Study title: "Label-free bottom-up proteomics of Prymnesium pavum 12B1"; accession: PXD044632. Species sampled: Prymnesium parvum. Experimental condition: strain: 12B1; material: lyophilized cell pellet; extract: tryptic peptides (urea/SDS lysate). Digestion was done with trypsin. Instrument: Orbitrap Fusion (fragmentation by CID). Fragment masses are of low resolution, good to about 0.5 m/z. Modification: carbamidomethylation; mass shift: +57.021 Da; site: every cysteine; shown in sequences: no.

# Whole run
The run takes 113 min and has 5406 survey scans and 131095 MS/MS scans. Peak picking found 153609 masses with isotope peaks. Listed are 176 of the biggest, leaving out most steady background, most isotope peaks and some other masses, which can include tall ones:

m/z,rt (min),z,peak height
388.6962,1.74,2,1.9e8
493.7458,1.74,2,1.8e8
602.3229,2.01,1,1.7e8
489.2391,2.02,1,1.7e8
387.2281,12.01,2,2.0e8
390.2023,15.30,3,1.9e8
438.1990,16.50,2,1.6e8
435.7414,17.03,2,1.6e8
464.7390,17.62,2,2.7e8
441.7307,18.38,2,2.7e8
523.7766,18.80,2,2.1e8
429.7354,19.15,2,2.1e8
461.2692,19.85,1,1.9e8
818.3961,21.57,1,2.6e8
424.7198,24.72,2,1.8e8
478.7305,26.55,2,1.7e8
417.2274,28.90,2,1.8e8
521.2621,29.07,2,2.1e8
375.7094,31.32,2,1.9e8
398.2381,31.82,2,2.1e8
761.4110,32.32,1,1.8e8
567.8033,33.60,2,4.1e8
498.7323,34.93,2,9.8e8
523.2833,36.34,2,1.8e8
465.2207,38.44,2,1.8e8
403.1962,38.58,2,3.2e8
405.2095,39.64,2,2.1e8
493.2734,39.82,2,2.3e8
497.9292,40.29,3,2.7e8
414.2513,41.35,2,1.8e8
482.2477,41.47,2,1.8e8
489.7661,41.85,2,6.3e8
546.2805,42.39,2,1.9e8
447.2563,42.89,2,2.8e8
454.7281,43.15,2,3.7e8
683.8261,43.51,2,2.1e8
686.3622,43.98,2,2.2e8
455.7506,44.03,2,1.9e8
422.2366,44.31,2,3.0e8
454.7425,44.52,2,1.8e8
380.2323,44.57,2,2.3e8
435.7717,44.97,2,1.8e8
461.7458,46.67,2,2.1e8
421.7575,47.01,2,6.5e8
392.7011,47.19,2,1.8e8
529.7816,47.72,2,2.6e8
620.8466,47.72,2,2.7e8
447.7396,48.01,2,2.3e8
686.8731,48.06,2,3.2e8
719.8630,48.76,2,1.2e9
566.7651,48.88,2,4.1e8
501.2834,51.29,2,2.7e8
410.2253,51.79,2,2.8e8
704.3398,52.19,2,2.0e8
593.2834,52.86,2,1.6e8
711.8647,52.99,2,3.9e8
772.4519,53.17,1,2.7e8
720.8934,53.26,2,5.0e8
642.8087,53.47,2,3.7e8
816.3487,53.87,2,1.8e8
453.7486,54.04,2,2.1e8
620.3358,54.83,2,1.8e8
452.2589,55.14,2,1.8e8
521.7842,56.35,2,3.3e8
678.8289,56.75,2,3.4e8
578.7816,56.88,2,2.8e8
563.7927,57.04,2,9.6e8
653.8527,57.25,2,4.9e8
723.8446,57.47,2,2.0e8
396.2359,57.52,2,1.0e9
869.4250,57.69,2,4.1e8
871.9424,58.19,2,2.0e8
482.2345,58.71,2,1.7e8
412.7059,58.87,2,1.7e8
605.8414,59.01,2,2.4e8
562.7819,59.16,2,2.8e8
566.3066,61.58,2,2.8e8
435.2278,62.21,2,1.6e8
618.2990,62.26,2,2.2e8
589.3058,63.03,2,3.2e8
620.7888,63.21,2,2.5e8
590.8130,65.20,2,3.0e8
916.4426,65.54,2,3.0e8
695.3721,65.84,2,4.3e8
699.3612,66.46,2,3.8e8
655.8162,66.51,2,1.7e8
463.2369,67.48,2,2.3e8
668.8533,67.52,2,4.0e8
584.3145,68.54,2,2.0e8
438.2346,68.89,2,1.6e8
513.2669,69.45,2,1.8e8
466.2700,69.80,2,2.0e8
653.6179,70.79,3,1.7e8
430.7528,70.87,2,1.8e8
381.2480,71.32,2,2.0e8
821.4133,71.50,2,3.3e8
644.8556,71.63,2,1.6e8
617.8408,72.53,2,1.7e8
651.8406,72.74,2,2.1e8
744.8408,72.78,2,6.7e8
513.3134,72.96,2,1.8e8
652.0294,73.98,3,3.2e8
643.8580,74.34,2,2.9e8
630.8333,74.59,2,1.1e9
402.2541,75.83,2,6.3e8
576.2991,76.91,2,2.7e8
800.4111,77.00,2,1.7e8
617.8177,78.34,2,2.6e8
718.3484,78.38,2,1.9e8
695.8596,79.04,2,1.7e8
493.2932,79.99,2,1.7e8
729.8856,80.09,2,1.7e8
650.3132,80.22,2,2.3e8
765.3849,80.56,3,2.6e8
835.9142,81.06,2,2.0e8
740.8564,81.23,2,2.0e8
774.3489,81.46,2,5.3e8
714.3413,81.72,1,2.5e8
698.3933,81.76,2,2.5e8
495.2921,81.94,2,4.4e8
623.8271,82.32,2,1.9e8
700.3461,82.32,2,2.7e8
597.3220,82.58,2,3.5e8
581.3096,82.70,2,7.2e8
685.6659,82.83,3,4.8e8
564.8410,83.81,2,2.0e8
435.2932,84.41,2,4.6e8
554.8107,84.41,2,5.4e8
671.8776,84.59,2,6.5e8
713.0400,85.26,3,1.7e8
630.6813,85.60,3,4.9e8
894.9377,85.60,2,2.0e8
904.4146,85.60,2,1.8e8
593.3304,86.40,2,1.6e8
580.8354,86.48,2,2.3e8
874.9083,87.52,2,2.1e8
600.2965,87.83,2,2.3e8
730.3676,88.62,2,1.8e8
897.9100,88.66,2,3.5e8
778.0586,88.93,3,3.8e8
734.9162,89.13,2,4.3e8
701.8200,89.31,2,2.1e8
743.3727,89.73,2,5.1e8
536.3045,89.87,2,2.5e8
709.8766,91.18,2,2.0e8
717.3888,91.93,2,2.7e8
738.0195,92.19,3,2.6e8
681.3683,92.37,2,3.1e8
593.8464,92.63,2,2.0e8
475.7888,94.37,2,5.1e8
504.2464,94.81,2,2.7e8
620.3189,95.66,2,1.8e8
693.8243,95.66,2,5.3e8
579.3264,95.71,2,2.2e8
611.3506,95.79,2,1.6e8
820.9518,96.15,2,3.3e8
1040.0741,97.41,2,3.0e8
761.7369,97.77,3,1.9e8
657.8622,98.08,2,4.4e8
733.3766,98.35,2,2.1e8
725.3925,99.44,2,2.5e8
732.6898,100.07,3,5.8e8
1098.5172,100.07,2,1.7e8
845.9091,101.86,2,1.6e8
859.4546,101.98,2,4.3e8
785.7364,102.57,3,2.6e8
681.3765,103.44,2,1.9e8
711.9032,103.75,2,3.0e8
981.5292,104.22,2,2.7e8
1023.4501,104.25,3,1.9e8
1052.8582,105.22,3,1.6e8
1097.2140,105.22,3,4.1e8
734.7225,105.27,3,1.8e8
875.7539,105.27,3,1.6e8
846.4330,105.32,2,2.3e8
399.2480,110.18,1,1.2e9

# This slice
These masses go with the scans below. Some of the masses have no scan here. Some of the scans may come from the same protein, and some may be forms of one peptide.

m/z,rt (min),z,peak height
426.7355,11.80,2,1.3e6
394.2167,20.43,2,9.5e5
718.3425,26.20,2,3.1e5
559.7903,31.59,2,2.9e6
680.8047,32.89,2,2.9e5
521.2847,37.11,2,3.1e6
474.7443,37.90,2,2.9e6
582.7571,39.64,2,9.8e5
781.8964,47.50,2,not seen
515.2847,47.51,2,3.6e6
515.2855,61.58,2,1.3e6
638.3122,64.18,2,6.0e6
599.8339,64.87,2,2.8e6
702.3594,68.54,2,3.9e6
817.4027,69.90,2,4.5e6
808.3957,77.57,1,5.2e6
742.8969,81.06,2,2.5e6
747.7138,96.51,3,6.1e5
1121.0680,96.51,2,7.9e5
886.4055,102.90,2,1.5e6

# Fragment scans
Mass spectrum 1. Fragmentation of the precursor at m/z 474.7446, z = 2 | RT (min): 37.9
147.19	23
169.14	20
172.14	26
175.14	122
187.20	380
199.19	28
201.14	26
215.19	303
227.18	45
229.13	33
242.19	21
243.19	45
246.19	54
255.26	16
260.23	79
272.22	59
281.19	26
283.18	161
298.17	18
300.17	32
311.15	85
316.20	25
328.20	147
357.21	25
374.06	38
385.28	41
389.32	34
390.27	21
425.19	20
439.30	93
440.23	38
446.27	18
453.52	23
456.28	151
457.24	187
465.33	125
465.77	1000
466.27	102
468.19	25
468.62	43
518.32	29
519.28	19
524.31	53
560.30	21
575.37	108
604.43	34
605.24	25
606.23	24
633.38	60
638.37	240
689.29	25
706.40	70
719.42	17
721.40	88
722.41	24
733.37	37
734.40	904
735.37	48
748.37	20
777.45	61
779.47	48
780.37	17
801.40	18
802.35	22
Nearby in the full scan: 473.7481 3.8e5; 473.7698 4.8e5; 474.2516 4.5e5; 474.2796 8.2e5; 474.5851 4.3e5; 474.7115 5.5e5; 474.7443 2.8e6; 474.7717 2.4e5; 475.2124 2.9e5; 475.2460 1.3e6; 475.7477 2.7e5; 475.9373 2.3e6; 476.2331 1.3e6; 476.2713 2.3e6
Call: TLTDEELK
P(correct): 90%
From: Uncharacterized protein (AB1Y20_012121, A0AB34INM3)
Fragment annotation:
y(1): 147.19
a(2): 187.20
b(2): 215.19
y(2)-H2O: 242.19
y(2)-NH3: 243.19
y(2): 260.23
b(3): 316.20
y(3): 389.32
precursor-H2O^2: 465.77
y(4): 518.32
b(5): 560.30
y(5): 633.38
b(6): 689.29
y(6): 734.40
y(6) M+1: 735.37
b(7): 802.35

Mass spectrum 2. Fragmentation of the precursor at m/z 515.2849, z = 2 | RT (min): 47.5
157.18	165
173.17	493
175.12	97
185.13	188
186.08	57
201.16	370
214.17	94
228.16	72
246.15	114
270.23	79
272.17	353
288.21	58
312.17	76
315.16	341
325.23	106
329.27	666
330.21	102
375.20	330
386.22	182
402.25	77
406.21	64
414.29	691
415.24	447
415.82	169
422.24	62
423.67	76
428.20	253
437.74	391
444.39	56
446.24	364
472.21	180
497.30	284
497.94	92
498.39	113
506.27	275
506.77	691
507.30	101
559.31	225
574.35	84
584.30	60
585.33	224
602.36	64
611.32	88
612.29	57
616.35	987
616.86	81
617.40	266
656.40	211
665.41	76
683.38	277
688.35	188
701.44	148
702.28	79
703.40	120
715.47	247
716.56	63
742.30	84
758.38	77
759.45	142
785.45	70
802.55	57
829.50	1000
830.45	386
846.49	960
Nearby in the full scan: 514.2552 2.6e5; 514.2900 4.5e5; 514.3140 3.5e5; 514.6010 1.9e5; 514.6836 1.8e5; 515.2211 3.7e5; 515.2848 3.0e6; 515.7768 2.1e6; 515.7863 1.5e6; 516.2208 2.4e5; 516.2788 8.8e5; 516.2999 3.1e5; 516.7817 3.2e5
Call: SINVTSVGPR
P(correct): 99%
From: 3-isopropylmalate dehydratase (AB1Y20_018241, A0AB34JRF4)
Fragment annotation:
y(1)-H2O: 157.18
a(2): 173.17
y(1): 175.12
b(2): 201.16
y(2): 272.17
y(3)-NH3: 312.17
b(3): 315.16
y(3): 329.27
a(4): 386.22
y(8)-H2O^2: 406.21
b(4): 414.29
y(4): 428.20
b(5)-H2O or y(5)-H2O: 497.30
precursor-H2O^2: 506.77
a(6): 574.35
b(6)-H2O: 584.30
b(6)-NH3: 585.33
b(6): 602.36
y(6): 616.35
b(7)-H2O: 683.38
b(7): 701.44
b(7) M+1: 702.28
y(7): 715.47
y(7) M+1: 716.56
b(8): 758.38
y(8): 829.50
y(8) M+1: 830.45

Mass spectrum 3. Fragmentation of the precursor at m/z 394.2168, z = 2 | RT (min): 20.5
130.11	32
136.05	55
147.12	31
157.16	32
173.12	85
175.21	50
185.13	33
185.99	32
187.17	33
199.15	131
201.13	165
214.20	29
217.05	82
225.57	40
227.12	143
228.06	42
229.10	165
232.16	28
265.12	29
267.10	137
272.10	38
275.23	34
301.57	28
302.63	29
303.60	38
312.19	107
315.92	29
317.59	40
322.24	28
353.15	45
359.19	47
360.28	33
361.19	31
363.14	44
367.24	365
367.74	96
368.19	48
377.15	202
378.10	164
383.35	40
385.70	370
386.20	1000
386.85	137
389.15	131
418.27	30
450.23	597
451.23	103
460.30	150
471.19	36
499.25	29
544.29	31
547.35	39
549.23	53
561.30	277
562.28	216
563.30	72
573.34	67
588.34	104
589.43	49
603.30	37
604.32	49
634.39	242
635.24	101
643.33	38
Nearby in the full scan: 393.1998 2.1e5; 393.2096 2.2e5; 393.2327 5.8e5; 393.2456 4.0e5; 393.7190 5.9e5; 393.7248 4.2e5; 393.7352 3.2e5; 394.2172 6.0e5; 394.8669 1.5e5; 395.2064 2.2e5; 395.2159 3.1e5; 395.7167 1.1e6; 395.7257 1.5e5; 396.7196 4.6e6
Call: [-17.0265]-QSISNKK
P(correct): 45%
From: SecA DEAD-like N-terminal domain-containing protein (AB1Y20_017500, A0AB34JLG4), if the peptide is right
Fragment annotation:
y(1)-NH3: 130.11
y(1): 147.12
b(2): 199.15
y(2): 275.23
b(3): 312.19
precursor-H2O^2: 385.70
precursor-NH3^2: 386.20
y(3): 389.15

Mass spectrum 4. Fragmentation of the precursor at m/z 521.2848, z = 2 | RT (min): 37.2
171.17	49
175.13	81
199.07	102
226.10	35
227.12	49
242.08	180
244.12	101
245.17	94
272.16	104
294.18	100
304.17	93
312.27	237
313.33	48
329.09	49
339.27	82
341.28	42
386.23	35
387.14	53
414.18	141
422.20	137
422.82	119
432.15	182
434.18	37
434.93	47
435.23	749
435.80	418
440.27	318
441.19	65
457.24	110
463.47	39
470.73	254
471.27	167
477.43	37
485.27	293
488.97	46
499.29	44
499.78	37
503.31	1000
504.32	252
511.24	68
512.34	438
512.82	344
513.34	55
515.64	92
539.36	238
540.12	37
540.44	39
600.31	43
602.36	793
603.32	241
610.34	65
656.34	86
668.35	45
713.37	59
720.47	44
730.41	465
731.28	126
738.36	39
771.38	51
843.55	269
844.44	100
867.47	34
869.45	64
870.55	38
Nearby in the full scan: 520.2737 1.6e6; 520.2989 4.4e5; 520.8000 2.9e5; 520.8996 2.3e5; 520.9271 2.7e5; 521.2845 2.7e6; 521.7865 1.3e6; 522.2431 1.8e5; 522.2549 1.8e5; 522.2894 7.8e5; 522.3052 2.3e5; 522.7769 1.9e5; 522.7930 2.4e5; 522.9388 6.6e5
Call: TPLQVAQER
P(correct): 99%
From: Palmitoyltransferase (AB1Y20_004225, A0AB34J732)
Fragment annotation:
a(2): 171.17
y(1): 175.13
b(2): 199.07
b(3)-H2O: 294.18
y(2): 304.17
b(3): 312.27
b(4)-H2O or y(7)^2: 422.20
y(3): 432.15
b(4): 440.27
b(4) M+1: 441.19
y(8)^2: 470.73
y(4)-H2O: 485.27
y(4): 503.31
y(4) M+1: 504.32
precursor-H2O^2: 512.34
b(5): 539.36
y(5): 602.36
y(5) M+1: 603.32
b(6): 610.34
y(6)-NH3: 713.37
b(7)-H2O: 720.47
y(6): 730.41
y(6) M+1: 731.28
b(7): 738.36
y(7): 843.55
y(7) M+1: 844.44
b(8): 867.47

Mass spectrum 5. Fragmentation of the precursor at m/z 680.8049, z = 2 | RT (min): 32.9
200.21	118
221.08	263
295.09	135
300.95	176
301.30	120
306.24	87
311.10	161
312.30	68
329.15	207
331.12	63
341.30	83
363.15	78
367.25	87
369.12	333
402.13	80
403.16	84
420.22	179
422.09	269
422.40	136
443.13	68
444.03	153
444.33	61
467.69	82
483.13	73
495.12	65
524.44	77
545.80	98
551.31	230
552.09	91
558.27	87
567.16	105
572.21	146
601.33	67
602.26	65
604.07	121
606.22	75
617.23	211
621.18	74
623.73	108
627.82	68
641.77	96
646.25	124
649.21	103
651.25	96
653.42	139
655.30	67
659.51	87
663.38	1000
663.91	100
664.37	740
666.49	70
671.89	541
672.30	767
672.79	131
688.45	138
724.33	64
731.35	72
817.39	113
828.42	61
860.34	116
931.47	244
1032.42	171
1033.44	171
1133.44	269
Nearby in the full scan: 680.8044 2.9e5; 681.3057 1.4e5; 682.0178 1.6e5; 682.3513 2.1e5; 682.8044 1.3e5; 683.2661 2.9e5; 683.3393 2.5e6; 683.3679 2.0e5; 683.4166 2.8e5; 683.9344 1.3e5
Call: NLTTNEHMNMR
P(correct): 99%
From: Palmitoyltransferase (AB1Y20_004225, A0AB34J732)
Fragment annotation:
a(2): 200.21
a(3): 301.30
y(2): 306.24
b(3)-H2O: 311.10
b(3): 329.15
y(3)-H2O or a(4): 402.13
y(3)-NH3: 403.16
y(3): 420.22
y(4): 551.31
y(10)^2: 623.73
b(6)-H2O: 655.30
precursor-H2O^2: 671.89
y(5): 688.45
y(6): 817.39
y(7): 931.47
y(8): 1032.42
y(9): 1133.44

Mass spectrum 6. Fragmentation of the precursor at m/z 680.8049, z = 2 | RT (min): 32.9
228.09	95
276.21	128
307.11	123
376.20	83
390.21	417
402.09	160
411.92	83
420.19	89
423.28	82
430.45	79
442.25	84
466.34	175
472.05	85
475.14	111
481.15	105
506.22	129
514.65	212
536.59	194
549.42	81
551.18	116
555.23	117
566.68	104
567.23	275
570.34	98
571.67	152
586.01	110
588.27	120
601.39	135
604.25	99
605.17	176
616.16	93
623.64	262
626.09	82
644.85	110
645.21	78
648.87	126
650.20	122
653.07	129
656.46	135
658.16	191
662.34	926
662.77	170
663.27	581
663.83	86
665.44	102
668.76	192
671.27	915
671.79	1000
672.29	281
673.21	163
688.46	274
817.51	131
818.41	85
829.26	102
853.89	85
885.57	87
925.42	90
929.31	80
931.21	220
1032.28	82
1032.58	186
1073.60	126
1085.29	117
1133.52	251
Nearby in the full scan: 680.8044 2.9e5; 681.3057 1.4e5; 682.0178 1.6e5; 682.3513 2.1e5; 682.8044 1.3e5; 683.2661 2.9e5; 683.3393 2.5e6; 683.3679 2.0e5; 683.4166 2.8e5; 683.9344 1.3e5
The same precursor as scan 5 and at about the same time. Recurring here: that scan's y(3), y(4), y(5), y(6), y(8) and y(9).
Call: NLTTNEHMNMR
P(correct): 99%
From: Palmitoyltransferase (AB1Y20_004225, A0AB34J732)
Fragment annotation:
b(2): 228.09
y(3): 420.19
b(4): 430.45
y(7)^2: 466.34
y(4): 551.18
a(6): 645.21
b(6)-NH3: 656.46
precursor-H2O^2: 671.79
y(5): 688.46
y(6): 817.51
y(6) M+1: 818.41
y(8): 1032.58
y(9): 1133.52

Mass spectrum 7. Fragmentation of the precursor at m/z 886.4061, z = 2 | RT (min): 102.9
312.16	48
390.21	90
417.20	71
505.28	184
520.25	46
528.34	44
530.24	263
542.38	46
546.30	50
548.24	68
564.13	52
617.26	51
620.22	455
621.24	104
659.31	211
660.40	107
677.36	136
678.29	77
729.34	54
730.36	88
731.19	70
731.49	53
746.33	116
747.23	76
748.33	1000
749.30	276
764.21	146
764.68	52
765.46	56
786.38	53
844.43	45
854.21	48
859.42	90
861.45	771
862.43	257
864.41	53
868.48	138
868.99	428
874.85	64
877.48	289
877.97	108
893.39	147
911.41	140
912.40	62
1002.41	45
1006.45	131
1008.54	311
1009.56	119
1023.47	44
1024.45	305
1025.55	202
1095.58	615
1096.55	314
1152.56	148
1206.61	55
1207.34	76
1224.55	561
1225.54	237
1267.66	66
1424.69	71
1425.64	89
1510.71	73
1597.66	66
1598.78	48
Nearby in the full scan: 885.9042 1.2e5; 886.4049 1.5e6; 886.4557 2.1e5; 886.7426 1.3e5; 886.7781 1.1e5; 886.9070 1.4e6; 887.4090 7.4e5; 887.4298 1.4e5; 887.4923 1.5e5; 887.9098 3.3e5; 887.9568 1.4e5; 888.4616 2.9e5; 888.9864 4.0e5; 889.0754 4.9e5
Call: AFESIESFIQDDQSR
P(correct): 99%
From: 3-isopropylmalate dehydratase (AB1Y20_018241, A0AB34JRF4)
Fragment annotation:
y(3): 390.21
b(4)-H2O: 417.20
y(4): 505.28
a(5): 520.25
b(5)-H2O: 530.24
b(5): 548.24
y(5): 620.22
y(5) M+1: 621.24
b(6)-H2O: 659.31
b(6)-H2O M+1: 660.40
b(6): 677.36
b(6) M+1: 678.29
y(6)-H2O: 730.36
b(7)-H2O: 746.33
y(6): 748.33
y(6) M+1: 749.30
b(7): 764.21
y(7)-NH3: 844.43
y(7): 861.45
y(7) M+1: 862.43
precursor-H2O^2: 877.48
b(8)-H2O: 893.39
b(8): 911.41
b(8) M+1: 912.40
b(9)-H2O: 1006.45
y(8): 1008.54
y(8) M+1: 1009.56
b(9): 1024.45
b(9) M+1: 1025.55
y(9): 1095.58
y(9) M+1: 1096.55
b(10): 1152.56
y(10)-H2O: 1206.61
y(10): 1224.55
y(10) M+1: 1225.54
b(11): 1267.66
y(12): 1424.69
b(13): 1510.71
b(14): 1597.66
b(14) M+1: 1598.78

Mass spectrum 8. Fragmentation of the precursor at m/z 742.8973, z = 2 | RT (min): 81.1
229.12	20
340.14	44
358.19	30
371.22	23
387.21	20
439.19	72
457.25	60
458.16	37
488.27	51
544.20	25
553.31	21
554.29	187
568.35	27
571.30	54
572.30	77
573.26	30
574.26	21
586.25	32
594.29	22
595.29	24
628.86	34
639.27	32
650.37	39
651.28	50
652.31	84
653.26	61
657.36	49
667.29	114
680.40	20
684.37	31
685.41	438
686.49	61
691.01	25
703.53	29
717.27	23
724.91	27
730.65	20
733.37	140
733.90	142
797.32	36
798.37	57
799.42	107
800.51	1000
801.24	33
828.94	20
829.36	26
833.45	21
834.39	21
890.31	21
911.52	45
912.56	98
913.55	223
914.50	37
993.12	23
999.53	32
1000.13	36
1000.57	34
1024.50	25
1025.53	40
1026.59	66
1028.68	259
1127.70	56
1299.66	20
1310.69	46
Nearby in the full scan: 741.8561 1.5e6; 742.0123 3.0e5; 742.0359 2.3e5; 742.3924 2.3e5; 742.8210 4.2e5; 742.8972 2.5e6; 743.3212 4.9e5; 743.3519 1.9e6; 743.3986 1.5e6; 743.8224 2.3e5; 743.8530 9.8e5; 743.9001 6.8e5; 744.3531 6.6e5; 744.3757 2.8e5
Call: EVEVDLPSQTVIR
P(correct): 99%
From: 3-isopropylmalate dehydratase (AB1Y20_018241, A0AB34JRF4)
Fragment annotation:
b(2): 229.12
b(3)-H2O: 340.14
b(3): 358.19
y(3): 387.21
b(4)-H2O: 439.19
b(4): 457.25
y(4): 488.27
a(5): 544.20
b(5)-H2O: 554.29
b(5): 572.30
b(5) M+1: 573.26
y(11)^2: 628.86
a(6): 657.36
b(6)-H2O: 667.29
b(6): 685.41
y(6): 703.53
precursor-H2O^2: 733.90
y(7): 800.51
y(8): 913.55
y(8) M+1: 914.50
y(9): 1028.68
y(10): 1127.70
b(12): 1310.69

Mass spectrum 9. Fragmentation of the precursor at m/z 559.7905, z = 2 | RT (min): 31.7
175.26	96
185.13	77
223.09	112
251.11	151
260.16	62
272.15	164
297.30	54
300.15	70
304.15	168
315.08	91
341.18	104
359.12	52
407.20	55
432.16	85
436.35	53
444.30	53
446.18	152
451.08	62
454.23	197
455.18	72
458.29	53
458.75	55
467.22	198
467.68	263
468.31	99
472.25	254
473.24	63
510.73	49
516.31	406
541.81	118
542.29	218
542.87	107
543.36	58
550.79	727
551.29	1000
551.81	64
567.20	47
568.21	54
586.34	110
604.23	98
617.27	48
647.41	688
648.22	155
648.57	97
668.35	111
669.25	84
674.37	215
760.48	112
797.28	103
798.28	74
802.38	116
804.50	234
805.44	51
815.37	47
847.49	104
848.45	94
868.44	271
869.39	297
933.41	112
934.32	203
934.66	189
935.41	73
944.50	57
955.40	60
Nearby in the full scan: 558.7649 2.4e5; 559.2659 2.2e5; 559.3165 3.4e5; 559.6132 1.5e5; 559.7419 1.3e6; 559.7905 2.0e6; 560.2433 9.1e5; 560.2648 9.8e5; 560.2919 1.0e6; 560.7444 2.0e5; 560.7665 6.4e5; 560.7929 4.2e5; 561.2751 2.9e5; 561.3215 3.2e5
Call: ALSSLSQQER
P(correct): 99%
From: Uncharacterized protein (AB1Y20_012121, A0AB34INM3)
Fragment annotation:
y(1): 175.26
b(2): 185.13
b(3): 272.15
y(2): 304.15
b(4)-H2O: 341.18
b(4): 359.12
y(3): 432.16
a(5): 444.30
b(5)-H2O: 454.23
b(5)-H2O M+1: 455.18
y(8)^2: 467.68
b(5): 472.25
b(5) M+1: 473.24
precursor-H2O^2: 550.79
y(5): 647.41
y(5) M+1: 648.22
y(6): 760.48
b(8)-H2O: 797.28
b(8): 815.37
y(7): 847.49
y(8): 934.32
b(9): 944.50

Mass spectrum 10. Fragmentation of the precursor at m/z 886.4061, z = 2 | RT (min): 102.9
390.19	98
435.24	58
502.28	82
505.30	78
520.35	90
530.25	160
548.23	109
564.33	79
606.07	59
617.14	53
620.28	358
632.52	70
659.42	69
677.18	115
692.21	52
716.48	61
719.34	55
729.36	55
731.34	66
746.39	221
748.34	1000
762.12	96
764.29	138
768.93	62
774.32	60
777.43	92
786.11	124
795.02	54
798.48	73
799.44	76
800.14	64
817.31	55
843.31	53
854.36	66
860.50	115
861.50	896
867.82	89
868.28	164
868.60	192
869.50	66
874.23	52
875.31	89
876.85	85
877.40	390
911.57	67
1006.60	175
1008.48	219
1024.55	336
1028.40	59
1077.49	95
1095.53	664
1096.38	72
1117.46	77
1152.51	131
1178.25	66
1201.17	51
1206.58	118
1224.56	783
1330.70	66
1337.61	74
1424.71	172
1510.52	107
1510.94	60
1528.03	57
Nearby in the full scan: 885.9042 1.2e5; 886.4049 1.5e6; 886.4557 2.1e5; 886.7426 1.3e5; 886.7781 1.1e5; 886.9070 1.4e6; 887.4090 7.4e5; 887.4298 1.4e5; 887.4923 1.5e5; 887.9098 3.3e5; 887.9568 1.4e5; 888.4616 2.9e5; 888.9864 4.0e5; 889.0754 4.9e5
The same precursor as scan 7 and at about the same time. Shared peaks include that scan's y(4), y(5), y(6), y(7), y(8), y(9), y(10) and y(12).
Call: AFESIESFIQDDQSR
P(correct): 99%
From: 3-isopropylmalate dehydratase (AB1Y20_018241, A0AB34JRF4)
Fragment annotation:
y(3): 390.19
b(4): 435.24
y(4): 505.30
a(5): 520.35
b(5)-H2O: 530.25
b(5): 548.23
y(5): 620.28
b(6)-H2O: 659.42
b(6): 677.18
y(6)-NH3: 731.34
b(7)-H2O: 746.39
y(6): 748.34
b(7): 764.29
y(13)^2: 777.43
y(7)-H2O: 843.31
y(7): 861.50
precursor-H2O^2: 877.40
b(8): 911.57
b(9)-H2O: 1006.60
y(8): 1008.48
b(9): 1024.55
y(9)-H2O: 1077.49
y(9): 1095.53
y(9) M+1: 1096.38
b(10): 1152.51
y(10)-H2O: 1206.58
y(10): 1224.56
y(11): 1337.61
y(12): 1424.71

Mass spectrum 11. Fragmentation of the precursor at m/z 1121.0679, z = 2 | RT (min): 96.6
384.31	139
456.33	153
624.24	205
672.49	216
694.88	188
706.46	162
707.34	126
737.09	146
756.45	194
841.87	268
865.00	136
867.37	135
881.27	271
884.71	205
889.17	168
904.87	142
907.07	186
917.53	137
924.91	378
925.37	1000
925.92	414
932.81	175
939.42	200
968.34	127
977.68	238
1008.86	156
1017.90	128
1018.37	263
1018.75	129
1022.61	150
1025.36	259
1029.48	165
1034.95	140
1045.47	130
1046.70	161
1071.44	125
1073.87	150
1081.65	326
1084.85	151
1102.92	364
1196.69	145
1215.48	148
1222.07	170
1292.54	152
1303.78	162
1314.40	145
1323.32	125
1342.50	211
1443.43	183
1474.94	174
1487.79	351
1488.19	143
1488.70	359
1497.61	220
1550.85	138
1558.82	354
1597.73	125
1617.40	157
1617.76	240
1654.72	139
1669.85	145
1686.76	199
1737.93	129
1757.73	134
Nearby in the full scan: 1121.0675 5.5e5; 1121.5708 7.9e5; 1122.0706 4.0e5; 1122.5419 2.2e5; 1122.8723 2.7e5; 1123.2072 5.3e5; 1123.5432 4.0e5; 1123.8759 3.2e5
Call: LDAALAQAYQDAEQEPAPVLK
P(correct): 99%
From: GAE domain-containing protein (AB1Y20_019875, A0AB34JS33)
Fragment annotation:
y(4): 456.33
b(9): 917.53
b(10): 1045.47
y(10): 1081.65
y(11): 1196.69
y(13): 1487.79
b(14): 1488.70
y(14): 1558.82
b(15): 1617.76
y(15)-NH3: 1669.85
y(15): 1686.76

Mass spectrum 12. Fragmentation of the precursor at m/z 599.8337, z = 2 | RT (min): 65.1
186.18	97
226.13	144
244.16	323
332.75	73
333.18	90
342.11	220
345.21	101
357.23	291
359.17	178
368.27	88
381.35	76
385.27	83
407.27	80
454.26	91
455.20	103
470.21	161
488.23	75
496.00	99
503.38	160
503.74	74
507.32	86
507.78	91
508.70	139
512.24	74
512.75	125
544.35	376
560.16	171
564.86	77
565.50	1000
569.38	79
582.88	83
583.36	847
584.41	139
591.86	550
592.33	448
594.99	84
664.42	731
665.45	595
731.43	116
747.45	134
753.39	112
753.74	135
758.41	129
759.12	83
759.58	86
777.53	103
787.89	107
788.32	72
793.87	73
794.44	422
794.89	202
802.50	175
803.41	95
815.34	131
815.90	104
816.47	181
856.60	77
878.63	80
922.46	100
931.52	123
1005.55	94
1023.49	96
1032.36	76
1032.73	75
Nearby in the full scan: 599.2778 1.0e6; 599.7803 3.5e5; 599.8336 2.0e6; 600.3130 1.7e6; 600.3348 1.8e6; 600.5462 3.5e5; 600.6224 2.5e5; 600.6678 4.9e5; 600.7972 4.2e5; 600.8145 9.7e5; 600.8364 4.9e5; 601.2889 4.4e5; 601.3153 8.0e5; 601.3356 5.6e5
Call: no reliable match

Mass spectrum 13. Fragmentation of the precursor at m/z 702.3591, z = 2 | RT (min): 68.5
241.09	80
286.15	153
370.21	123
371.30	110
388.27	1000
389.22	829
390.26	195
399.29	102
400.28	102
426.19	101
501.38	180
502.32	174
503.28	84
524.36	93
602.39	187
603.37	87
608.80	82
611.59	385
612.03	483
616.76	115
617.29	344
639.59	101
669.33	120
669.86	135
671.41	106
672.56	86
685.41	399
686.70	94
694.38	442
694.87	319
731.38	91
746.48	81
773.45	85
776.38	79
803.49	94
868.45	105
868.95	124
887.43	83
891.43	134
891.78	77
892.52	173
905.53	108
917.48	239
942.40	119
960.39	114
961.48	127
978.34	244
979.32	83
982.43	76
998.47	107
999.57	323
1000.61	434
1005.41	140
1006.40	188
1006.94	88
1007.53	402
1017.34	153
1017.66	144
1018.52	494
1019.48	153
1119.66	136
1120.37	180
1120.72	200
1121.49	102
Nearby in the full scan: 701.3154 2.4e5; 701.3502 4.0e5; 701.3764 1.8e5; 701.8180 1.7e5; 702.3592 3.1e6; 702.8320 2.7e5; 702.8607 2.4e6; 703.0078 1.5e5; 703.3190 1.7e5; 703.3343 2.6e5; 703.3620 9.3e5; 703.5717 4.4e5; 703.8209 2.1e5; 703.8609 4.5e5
Call: TALLDCGATLPSGK
P(correct): 90%
From: Uncharacterized protein (AB1Y20_012121, A0AB34INM3)
Fragment annotation:
b(3): 286.15
y(4)-H2O: 370.21
y(4): 388.27
b(4): 399.29
y(5): 501.38
y(6): 602.39
y(6) M+1: 603.37
b(7): 731.38
b(10)-H2O: 998.47
y(10): 1005.41

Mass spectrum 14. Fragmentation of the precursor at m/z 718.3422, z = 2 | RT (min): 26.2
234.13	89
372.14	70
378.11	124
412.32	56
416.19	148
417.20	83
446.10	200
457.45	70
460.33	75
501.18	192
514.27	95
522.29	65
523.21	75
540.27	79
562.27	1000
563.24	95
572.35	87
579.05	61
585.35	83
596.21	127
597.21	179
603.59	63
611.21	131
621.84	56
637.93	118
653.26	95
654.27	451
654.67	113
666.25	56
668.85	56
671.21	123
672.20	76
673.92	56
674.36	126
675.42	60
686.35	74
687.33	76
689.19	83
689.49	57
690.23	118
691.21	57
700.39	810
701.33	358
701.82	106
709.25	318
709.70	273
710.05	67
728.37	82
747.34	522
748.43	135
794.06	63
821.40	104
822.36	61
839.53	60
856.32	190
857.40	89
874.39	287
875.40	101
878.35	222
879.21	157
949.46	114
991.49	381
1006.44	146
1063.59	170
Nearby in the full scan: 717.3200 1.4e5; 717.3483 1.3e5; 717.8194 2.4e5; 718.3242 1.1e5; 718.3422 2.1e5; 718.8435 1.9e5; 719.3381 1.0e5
Call: LTSAGGAMGQPSGSSK
P(correct): 99%
From: Peroxin-5 (AB1Y20_000450, A0AB34K6H2)
Fragment annotation:
y(2): 234.13
y(4): 378.11
b(5)-H2O: 412.32
y(12)-H2O^2: 523.21
b(7)-H2O: 540.27
y(6): 562.27
y(6) M+1: 563.24
y(14)^2: 611.21
b(8)-H2O: 671.21
b(8): 689.19
y(7): 690.23
y(7) M+1: 691.21
precursor-H2O^2: 709.25
b(9)-H2O: 728.37
y(8): 747.34
y(8) M+1: 748.43
b(10)-H2O: 856.32
b(10): 874.39
b(10) M+1: 875.40
y(9): 878.35
y(9) M+1: 879.21
y(10): 949.46
y(11): 1006.44
y(12): 1063.59

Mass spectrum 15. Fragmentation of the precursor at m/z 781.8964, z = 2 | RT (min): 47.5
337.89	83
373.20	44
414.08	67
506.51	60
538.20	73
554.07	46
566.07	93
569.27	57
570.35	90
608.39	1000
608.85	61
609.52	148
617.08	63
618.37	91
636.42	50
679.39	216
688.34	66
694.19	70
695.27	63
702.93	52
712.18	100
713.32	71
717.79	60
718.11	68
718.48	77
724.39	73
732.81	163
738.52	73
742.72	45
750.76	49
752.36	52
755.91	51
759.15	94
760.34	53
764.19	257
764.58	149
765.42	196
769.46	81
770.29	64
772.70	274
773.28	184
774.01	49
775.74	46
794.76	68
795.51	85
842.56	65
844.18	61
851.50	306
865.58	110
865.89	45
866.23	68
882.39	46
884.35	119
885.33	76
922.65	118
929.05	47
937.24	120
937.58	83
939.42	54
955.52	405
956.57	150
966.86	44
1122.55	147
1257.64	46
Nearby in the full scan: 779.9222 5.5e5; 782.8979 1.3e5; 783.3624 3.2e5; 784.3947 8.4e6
Call: AGGAALEAAGDAPPPAAR
P(correct): 99%
From: GAE domain-containing protein (AB1Y20_019875, A0AB34JS33)
Fragment annotation:
b(7): 570.35
y(6): 608.39
y(13)^2: 618.37
y(7): 679.39
b(10): 769.46
y(9): 851.50
b(11): 884.35
b(11) M+1: 885.33
y(10): 922.65
b(12): 955.52
b(12) M+1: 956.57
y(12): 1122.55

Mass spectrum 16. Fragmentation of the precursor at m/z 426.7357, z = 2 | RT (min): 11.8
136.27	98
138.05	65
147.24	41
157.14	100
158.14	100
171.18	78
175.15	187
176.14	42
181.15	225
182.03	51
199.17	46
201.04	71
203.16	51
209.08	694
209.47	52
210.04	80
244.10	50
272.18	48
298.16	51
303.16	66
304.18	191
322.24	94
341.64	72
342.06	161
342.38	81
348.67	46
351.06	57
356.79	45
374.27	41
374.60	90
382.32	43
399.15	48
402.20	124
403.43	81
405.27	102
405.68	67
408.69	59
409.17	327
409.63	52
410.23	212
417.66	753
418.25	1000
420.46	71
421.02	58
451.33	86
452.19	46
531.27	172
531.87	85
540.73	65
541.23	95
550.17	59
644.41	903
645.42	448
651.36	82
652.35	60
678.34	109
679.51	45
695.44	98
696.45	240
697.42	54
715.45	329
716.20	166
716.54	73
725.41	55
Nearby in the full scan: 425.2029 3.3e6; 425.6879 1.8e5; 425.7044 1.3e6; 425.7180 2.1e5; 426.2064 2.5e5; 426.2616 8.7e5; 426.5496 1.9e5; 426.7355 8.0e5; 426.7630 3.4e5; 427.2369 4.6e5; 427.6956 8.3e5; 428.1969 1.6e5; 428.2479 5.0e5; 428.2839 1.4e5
Call: HALEVQR
P(correct): 99%
From: GAE domain-containing protein (AB1Y20_019875, A0AB34JS33)
Fragment annotation:
y(1)-H2O: 157.14
y(1): 175.15
a(2): 181.15
b(2): 209.08
y(2): 303.16
b(3)-H2O: 304.18
b(3): 322.24
y(3): 402.20
precursor-H2O^2: 417.66
b(4): 451.33
y(4): 531.27
y(5): 644.41
y(5) M+1: 645.42
b(6): 678.34
b(6) M+1: 679.51
y(6): 715.45

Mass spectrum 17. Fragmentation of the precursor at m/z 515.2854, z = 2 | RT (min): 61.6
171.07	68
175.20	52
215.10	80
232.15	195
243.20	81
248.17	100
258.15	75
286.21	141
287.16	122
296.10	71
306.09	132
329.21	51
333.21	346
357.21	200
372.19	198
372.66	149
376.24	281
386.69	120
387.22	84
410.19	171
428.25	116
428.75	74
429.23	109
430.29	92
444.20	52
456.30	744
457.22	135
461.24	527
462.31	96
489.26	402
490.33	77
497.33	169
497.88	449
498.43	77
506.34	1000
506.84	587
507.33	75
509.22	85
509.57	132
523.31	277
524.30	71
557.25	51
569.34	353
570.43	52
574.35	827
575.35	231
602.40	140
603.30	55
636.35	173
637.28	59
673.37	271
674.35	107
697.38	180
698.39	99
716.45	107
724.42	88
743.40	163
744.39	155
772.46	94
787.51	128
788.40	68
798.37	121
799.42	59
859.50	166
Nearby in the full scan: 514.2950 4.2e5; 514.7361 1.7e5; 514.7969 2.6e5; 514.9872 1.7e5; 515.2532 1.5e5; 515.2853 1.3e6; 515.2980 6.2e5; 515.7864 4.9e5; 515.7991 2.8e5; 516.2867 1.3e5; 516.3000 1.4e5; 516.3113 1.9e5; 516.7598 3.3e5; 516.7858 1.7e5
Call: GIDAVLQTGR
P(correct): 99%
From: Carbohydrate kinase PfkB domain-containing protein (AB1Y20_014760, A0AB34IE74)
Fragment annotation:
b(2): 171.07
y(1): 175.20
y(2)-NH3: 215.10
y(2): 232.15
a(3): 258.15
b(3): 286.21
a(4): 329.21
y(3): 333.21
b(4): 357.21
y(4)-NH3: 444.20
b(5): 456.30
b(5) M+1: 457.22
y(4): 461.24
y(4) M+1: 462.31
precursor-H2O^2: 506.34
y(5)-NH3: 557.25
b(6): 569.34
b(6) M+1: 570.43
y(5): 574.35
y(5) M+1: 575.35
y(6): 673.37
y(6) M+1: 674.35
b(7): 697.38
b(7) M+1: 698.39
b(8): 798.37
b(8) M+1: 799.42
y(8): 859.50

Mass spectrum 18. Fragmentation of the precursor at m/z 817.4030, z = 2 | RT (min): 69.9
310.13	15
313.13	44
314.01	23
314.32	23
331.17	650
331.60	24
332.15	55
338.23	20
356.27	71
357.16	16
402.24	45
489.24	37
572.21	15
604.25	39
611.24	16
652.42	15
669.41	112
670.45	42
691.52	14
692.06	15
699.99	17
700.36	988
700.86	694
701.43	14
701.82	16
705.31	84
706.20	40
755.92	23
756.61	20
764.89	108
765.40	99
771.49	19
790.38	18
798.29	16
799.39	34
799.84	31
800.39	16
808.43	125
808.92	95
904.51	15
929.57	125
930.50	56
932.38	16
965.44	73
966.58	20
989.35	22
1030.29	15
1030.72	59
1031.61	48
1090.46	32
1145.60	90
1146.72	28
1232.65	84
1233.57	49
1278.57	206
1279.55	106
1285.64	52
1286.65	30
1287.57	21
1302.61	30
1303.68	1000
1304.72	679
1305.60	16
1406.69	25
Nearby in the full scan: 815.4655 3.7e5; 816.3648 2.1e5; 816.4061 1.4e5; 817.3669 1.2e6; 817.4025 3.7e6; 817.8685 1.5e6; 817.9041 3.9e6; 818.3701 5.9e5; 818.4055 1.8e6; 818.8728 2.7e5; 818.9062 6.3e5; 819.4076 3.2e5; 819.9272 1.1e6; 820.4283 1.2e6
Call: KVQPSEFLTDSAPQS
P(correct): 99%
From: Mitochondrial import inner membrane translocase subunit TIM17 (AB1Y20_003743, A0AB34J7Q1)
Fragment annotation:
y(3)-H2O: 313.13
y(3): 331.17
b(3)-H2O: 338.23
b(3): 356.27
b(3) M+1: 357.16
y(4): 402.24
y(5): 489.24
y(6): 604.25
b(6): 669.41
b(6) M+1: 670.45
b(13)^2: 700.86
y(7): 705.31
y(7) M+1: 706.20
b(14)^2: 764.89
b(7)-NH3: 799.39
precursor-H2O^2: 808.43
b(8): 929.57
b(8) M+1: 930.50
y(9): 965.44
y(9) M+1: 966.58
b(9): 1030.72
b(9) M+1: 1031.61
b(10): 1145.60
b(10) M+1: 1146.72
b(11): 1232.65
b(11) M+1: 1233.57
y(12): 1278.57
y(12) M+1: 1279.55
b(12)-H2O: 1285.64
b(12): 1303.68
b(12) M+1: 1304.72
y(13): 1406.69

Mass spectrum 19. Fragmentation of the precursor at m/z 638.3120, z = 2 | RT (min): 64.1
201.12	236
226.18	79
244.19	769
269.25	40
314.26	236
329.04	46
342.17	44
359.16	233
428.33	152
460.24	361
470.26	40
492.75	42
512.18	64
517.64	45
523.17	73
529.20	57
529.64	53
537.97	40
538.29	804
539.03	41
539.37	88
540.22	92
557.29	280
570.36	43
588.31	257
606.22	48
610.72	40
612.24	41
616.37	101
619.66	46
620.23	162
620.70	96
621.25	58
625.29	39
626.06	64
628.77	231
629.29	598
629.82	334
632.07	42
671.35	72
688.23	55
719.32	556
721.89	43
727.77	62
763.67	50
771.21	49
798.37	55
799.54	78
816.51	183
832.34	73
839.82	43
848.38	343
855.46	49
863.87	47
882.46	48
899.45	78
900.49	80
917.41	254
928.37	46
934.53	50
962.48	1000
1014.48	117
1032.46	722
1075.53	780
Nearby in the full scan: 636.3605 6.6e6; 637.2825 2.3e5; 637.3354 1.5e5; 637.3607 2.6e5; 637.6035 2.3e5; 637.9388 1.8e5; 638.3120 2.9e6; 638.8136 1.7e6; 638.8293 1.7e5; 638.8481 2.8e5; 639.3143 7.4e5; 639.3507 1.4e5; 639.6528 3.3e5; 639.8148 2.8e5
Call: no peptide assigned

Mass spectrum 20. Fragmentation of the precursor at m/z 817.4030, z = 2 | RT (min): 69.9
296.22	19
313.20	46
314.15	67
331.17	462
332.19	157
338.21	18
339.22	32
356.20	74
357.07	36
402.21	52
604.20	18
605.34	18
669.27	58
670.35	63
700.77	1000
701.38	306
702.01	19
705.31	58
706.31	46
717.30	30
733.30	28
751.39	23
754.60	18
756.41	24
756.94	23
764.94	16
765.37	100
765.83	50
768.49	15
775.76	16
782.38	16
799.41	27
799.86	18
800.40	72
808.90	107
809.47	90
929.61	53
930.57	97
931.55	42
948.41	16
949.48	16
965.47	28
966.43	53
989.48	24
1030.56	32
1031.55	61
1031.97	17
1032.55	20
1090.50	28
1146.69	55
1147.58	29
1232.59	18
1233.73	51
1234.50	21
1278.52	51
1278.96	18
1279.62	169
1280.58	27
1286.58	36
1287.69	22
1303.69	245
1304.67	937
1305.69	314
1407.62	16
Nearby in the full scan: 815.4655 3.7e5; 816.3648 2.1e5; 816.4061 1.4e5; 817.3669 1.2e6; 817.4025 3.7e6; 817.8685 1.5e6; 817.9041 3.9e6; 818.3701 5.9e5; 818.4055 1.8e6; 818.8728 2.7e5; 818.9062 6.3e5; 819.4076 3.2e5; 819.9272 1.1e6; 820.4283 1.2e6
Same precursor as scan 18 and at about the same time. Recurring here: scan 18's b(12), b(13)^2, b(14)^2, y(3), y(4), y(7), y(9) and y(12).
Call: KVQPSEFLTDSAPQS
P(correct): 99%
From: Mitochondrial import inner membrane translocase subunit TIM17 (AB1Y20_003743, A0AB34J7Q1)
Fragment annotation:
y(3)-H2O: 313.20
y(3)-NH3: 314.15
y(3): 331.17
b(3)-H2O: 338.21
b(3)-NH3: 339.22
b(3): 356.20
y(4): 402.21
b(6): 669.27
b(13)^2: 700.77
y(7): 705.31
b(14)^2: 765.37
b(7)-NH3: 799.41
y(8)-H2O: 800.40
b(8): 929.61
y(9): 965.47
b(9): 1030.56
b(11): 1232.59
y(12): 1278.52
b(12)-NH3: 1286.58
b(12)-NH3 M+1: 1287.69
b(12): 1303.69

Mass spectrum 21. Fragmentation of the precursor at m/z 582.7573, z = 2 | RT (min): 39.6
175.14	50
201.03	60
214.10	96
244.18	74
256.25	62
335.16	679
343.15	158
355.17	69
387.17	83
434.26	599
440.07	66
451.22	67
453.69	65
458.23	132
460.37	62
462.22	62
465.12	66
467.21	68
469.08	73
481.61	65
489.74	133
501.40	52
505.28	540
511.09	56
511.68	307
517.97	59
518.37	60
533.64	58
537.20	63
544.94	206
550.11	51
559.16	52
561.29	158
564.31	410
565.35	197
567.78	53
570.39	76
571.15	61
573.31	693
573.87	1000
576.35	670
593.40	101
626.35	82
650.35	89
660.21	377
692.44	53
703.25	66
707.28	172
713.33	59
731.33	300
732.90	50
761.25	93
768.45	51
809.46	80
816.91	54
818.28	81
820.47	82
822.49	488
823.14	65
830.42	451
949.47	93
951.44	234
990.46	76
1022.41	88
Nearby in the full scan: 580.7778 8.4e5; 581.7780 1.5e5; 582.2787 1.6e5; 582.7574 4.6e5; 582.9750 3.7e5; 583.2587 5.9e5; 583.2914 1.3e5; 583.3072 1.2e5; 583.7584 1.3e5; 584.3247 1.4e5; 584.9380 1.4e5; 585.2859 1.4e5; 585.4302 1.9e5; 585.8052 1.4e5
Call: AAAEDMAAVCR
P(correct): 99%
From: GAE domain-containing protein (AB1Y20_019875, A0AB34JS33)
Fragment annotation:
y(1): 175.14
b(3): 214.10
y(2): 335.16
b(4): 343.15
y(3): 434.26
b(5): 458.23
y(4): 505.28
y(9)^2: 511.68
a(6): 561.29
precursor-H2O^2: 573.87
y(5): 576.35
b(7): 660.21
y(6): 707.28
b(8)-H2O: 713.33
b(8): 731.33
y(7): 822.49
b(9): 830.42
y(8): 951.44
b(10): 990.46
y(9): 1022.41

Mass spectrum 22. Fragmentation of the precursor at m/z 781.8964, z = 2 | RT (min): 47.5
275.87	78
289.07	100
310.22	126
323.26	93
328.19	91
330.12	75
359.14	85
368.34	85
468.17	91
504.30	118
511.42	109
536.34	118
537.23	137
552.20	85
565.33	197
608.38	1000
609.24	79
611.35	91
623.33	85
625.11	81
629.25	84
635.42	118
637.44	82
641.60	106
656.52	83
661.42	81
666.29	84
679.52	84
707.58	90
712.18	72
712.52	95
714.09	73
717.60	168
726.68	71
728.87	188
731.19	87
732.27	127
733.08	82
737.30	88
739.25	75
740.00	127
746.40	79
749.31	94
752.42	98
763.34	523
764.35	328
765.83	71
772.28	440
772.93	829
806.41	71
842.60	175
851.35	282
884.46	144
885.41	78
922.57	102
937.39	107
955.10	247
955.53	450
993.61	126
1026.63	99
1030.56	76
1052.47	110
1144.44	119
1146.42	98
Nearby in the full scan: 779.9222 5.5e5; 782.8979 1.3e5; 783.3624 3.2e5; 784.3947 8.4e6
Same precursor as scan 15 and at about the same time. Recurring here: that scan's b(11), b(12), y(6), y(7), y(9) and y(10).
Call: AGGAALEAAGDAPPPAAR
P(correct): 99%
From: GAE domain-containing protein (AB1Y20_019875, A0AB34JS33)
Fragment annotation:
b(5)-H2O: 310.22
b(5): 328.19
y(5): 511.42
b(7)-H2O: 552.20
y(6): 608.38
y(6) M+1: 609.24
b(8)-H2O: 623.33
b(8): 641.60
y(7)-H2O: 661.42
y(7): 679.52
b(9): 712.52
y(17)^2: 746.40
precursor-H2O^2: 772.93
y(9): 851.35
b(11): 884.46
b(11) M+1: 885.41
y(10): 922.57
b(12)-H2O: 937.39
b(12): 955.53
y(11): 993.61
b(13): 1052.47

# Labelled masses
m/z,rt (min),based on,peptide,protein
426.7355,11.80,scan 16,HALEVQR,GAE domain-containing protein (A0AB34JS33)
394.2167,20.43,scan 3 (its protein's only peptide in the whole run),[-17.0265]-QSISNKK (only a guess),"SecA DEAD-like N-terminal domain-containing protein (A0AB34JLG4), if the peptide is right (rests on one peptide)"
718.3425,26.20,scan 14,LTSAGGAMGQPSGSSK,Peroxin-5 (A0AB34K6H2)
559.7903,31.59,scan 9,ALSSLSQQER,Uncharacterized protein (A0AB34INM3)
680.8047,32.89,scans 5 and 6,NLTTNEHMNMR,Palmitoyltransferase (A0AB34J732)
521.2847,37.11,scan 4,TPLQVAQER,Palmitoyltransferase (A0AB34J732)
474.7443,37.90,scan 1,TLTDEELK,Uncharacterized protein (A0AB34INM3)
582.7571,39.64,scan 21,AAAEDMAAVCR,GAE domain-containing protein (A0AB34JS33)
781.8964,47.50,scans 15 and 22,AGGAALEAAGDAPPPAAR,GAE domain-containing protein (A0AB34JS33)
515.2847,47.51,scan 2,SINVTSVGPR,3-isopropylmalate dehydratase (A0AB34JRF4)
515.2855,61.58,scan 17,GIDAVLQTGR,Carbohydrate kinase PfkB domain-containing protein (A0AB34IE74)
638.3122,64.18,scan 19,unlabelled,-
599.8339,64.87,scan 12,unlabelled,-
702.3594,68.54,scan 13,TALLDCGATLPSGK,Uncharacterized protein (A0AB34INM3)
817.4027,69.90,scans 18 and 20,KVQPSEFLTDSAPQS,Mitochondrial import inner membrane translocase subunit TIM17 (A0AB34J7Q1)
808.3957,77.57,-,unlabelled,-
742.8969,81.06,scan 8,EVEVDLPSQTVIR,3-isopropylmalate dehydratase (A0AB34JRF4)
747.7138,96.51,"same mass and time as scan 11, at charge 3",LDAALAQAYQDAEQEPAPVLK,GAE domain-containing protein (A0AB34JS33)
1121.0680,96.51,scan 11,LDAALAQAYQDAEQEPAPVLK,GAE domain-containing protein (A0AB34JS33)
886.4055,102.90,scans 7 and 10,AFESIESFIQDDQSR,3-isopropylmalate dehydratase (A0AB34JRF4)

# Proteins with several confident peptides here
- Scans 1, 9 and 13: 3 peptides of Uncharacterized protein (AB1Y20_012121, A0AB34INM3). These scans cover residues 118-131, 219-228 and 339-346 of its 407 residues.
- Scans 2, 7, 8 and 10: 3 peptides of 3-isopropylmalate dehydratase (AB1Y20_018241, A0AB34JRF4). These scans cover residues 220-229, 298-312 and 901-913 of its 1013 residues.
- Scans 4, 5 and 6: 2 peptides of Palmitoyltransferase (AB1Y20_004225, A0AB34J732). These scans cover residues 274-282 and 501-511 of its 594 residues.
- Scans 11, 15, 16, 21 and 22: 4 peptides of GAE domain-containing protein (AB1Y20_019875, A0AB34JS33). These scans cover residues 121-138, 157-167, 298-304 and 865-885 of its 890 residues.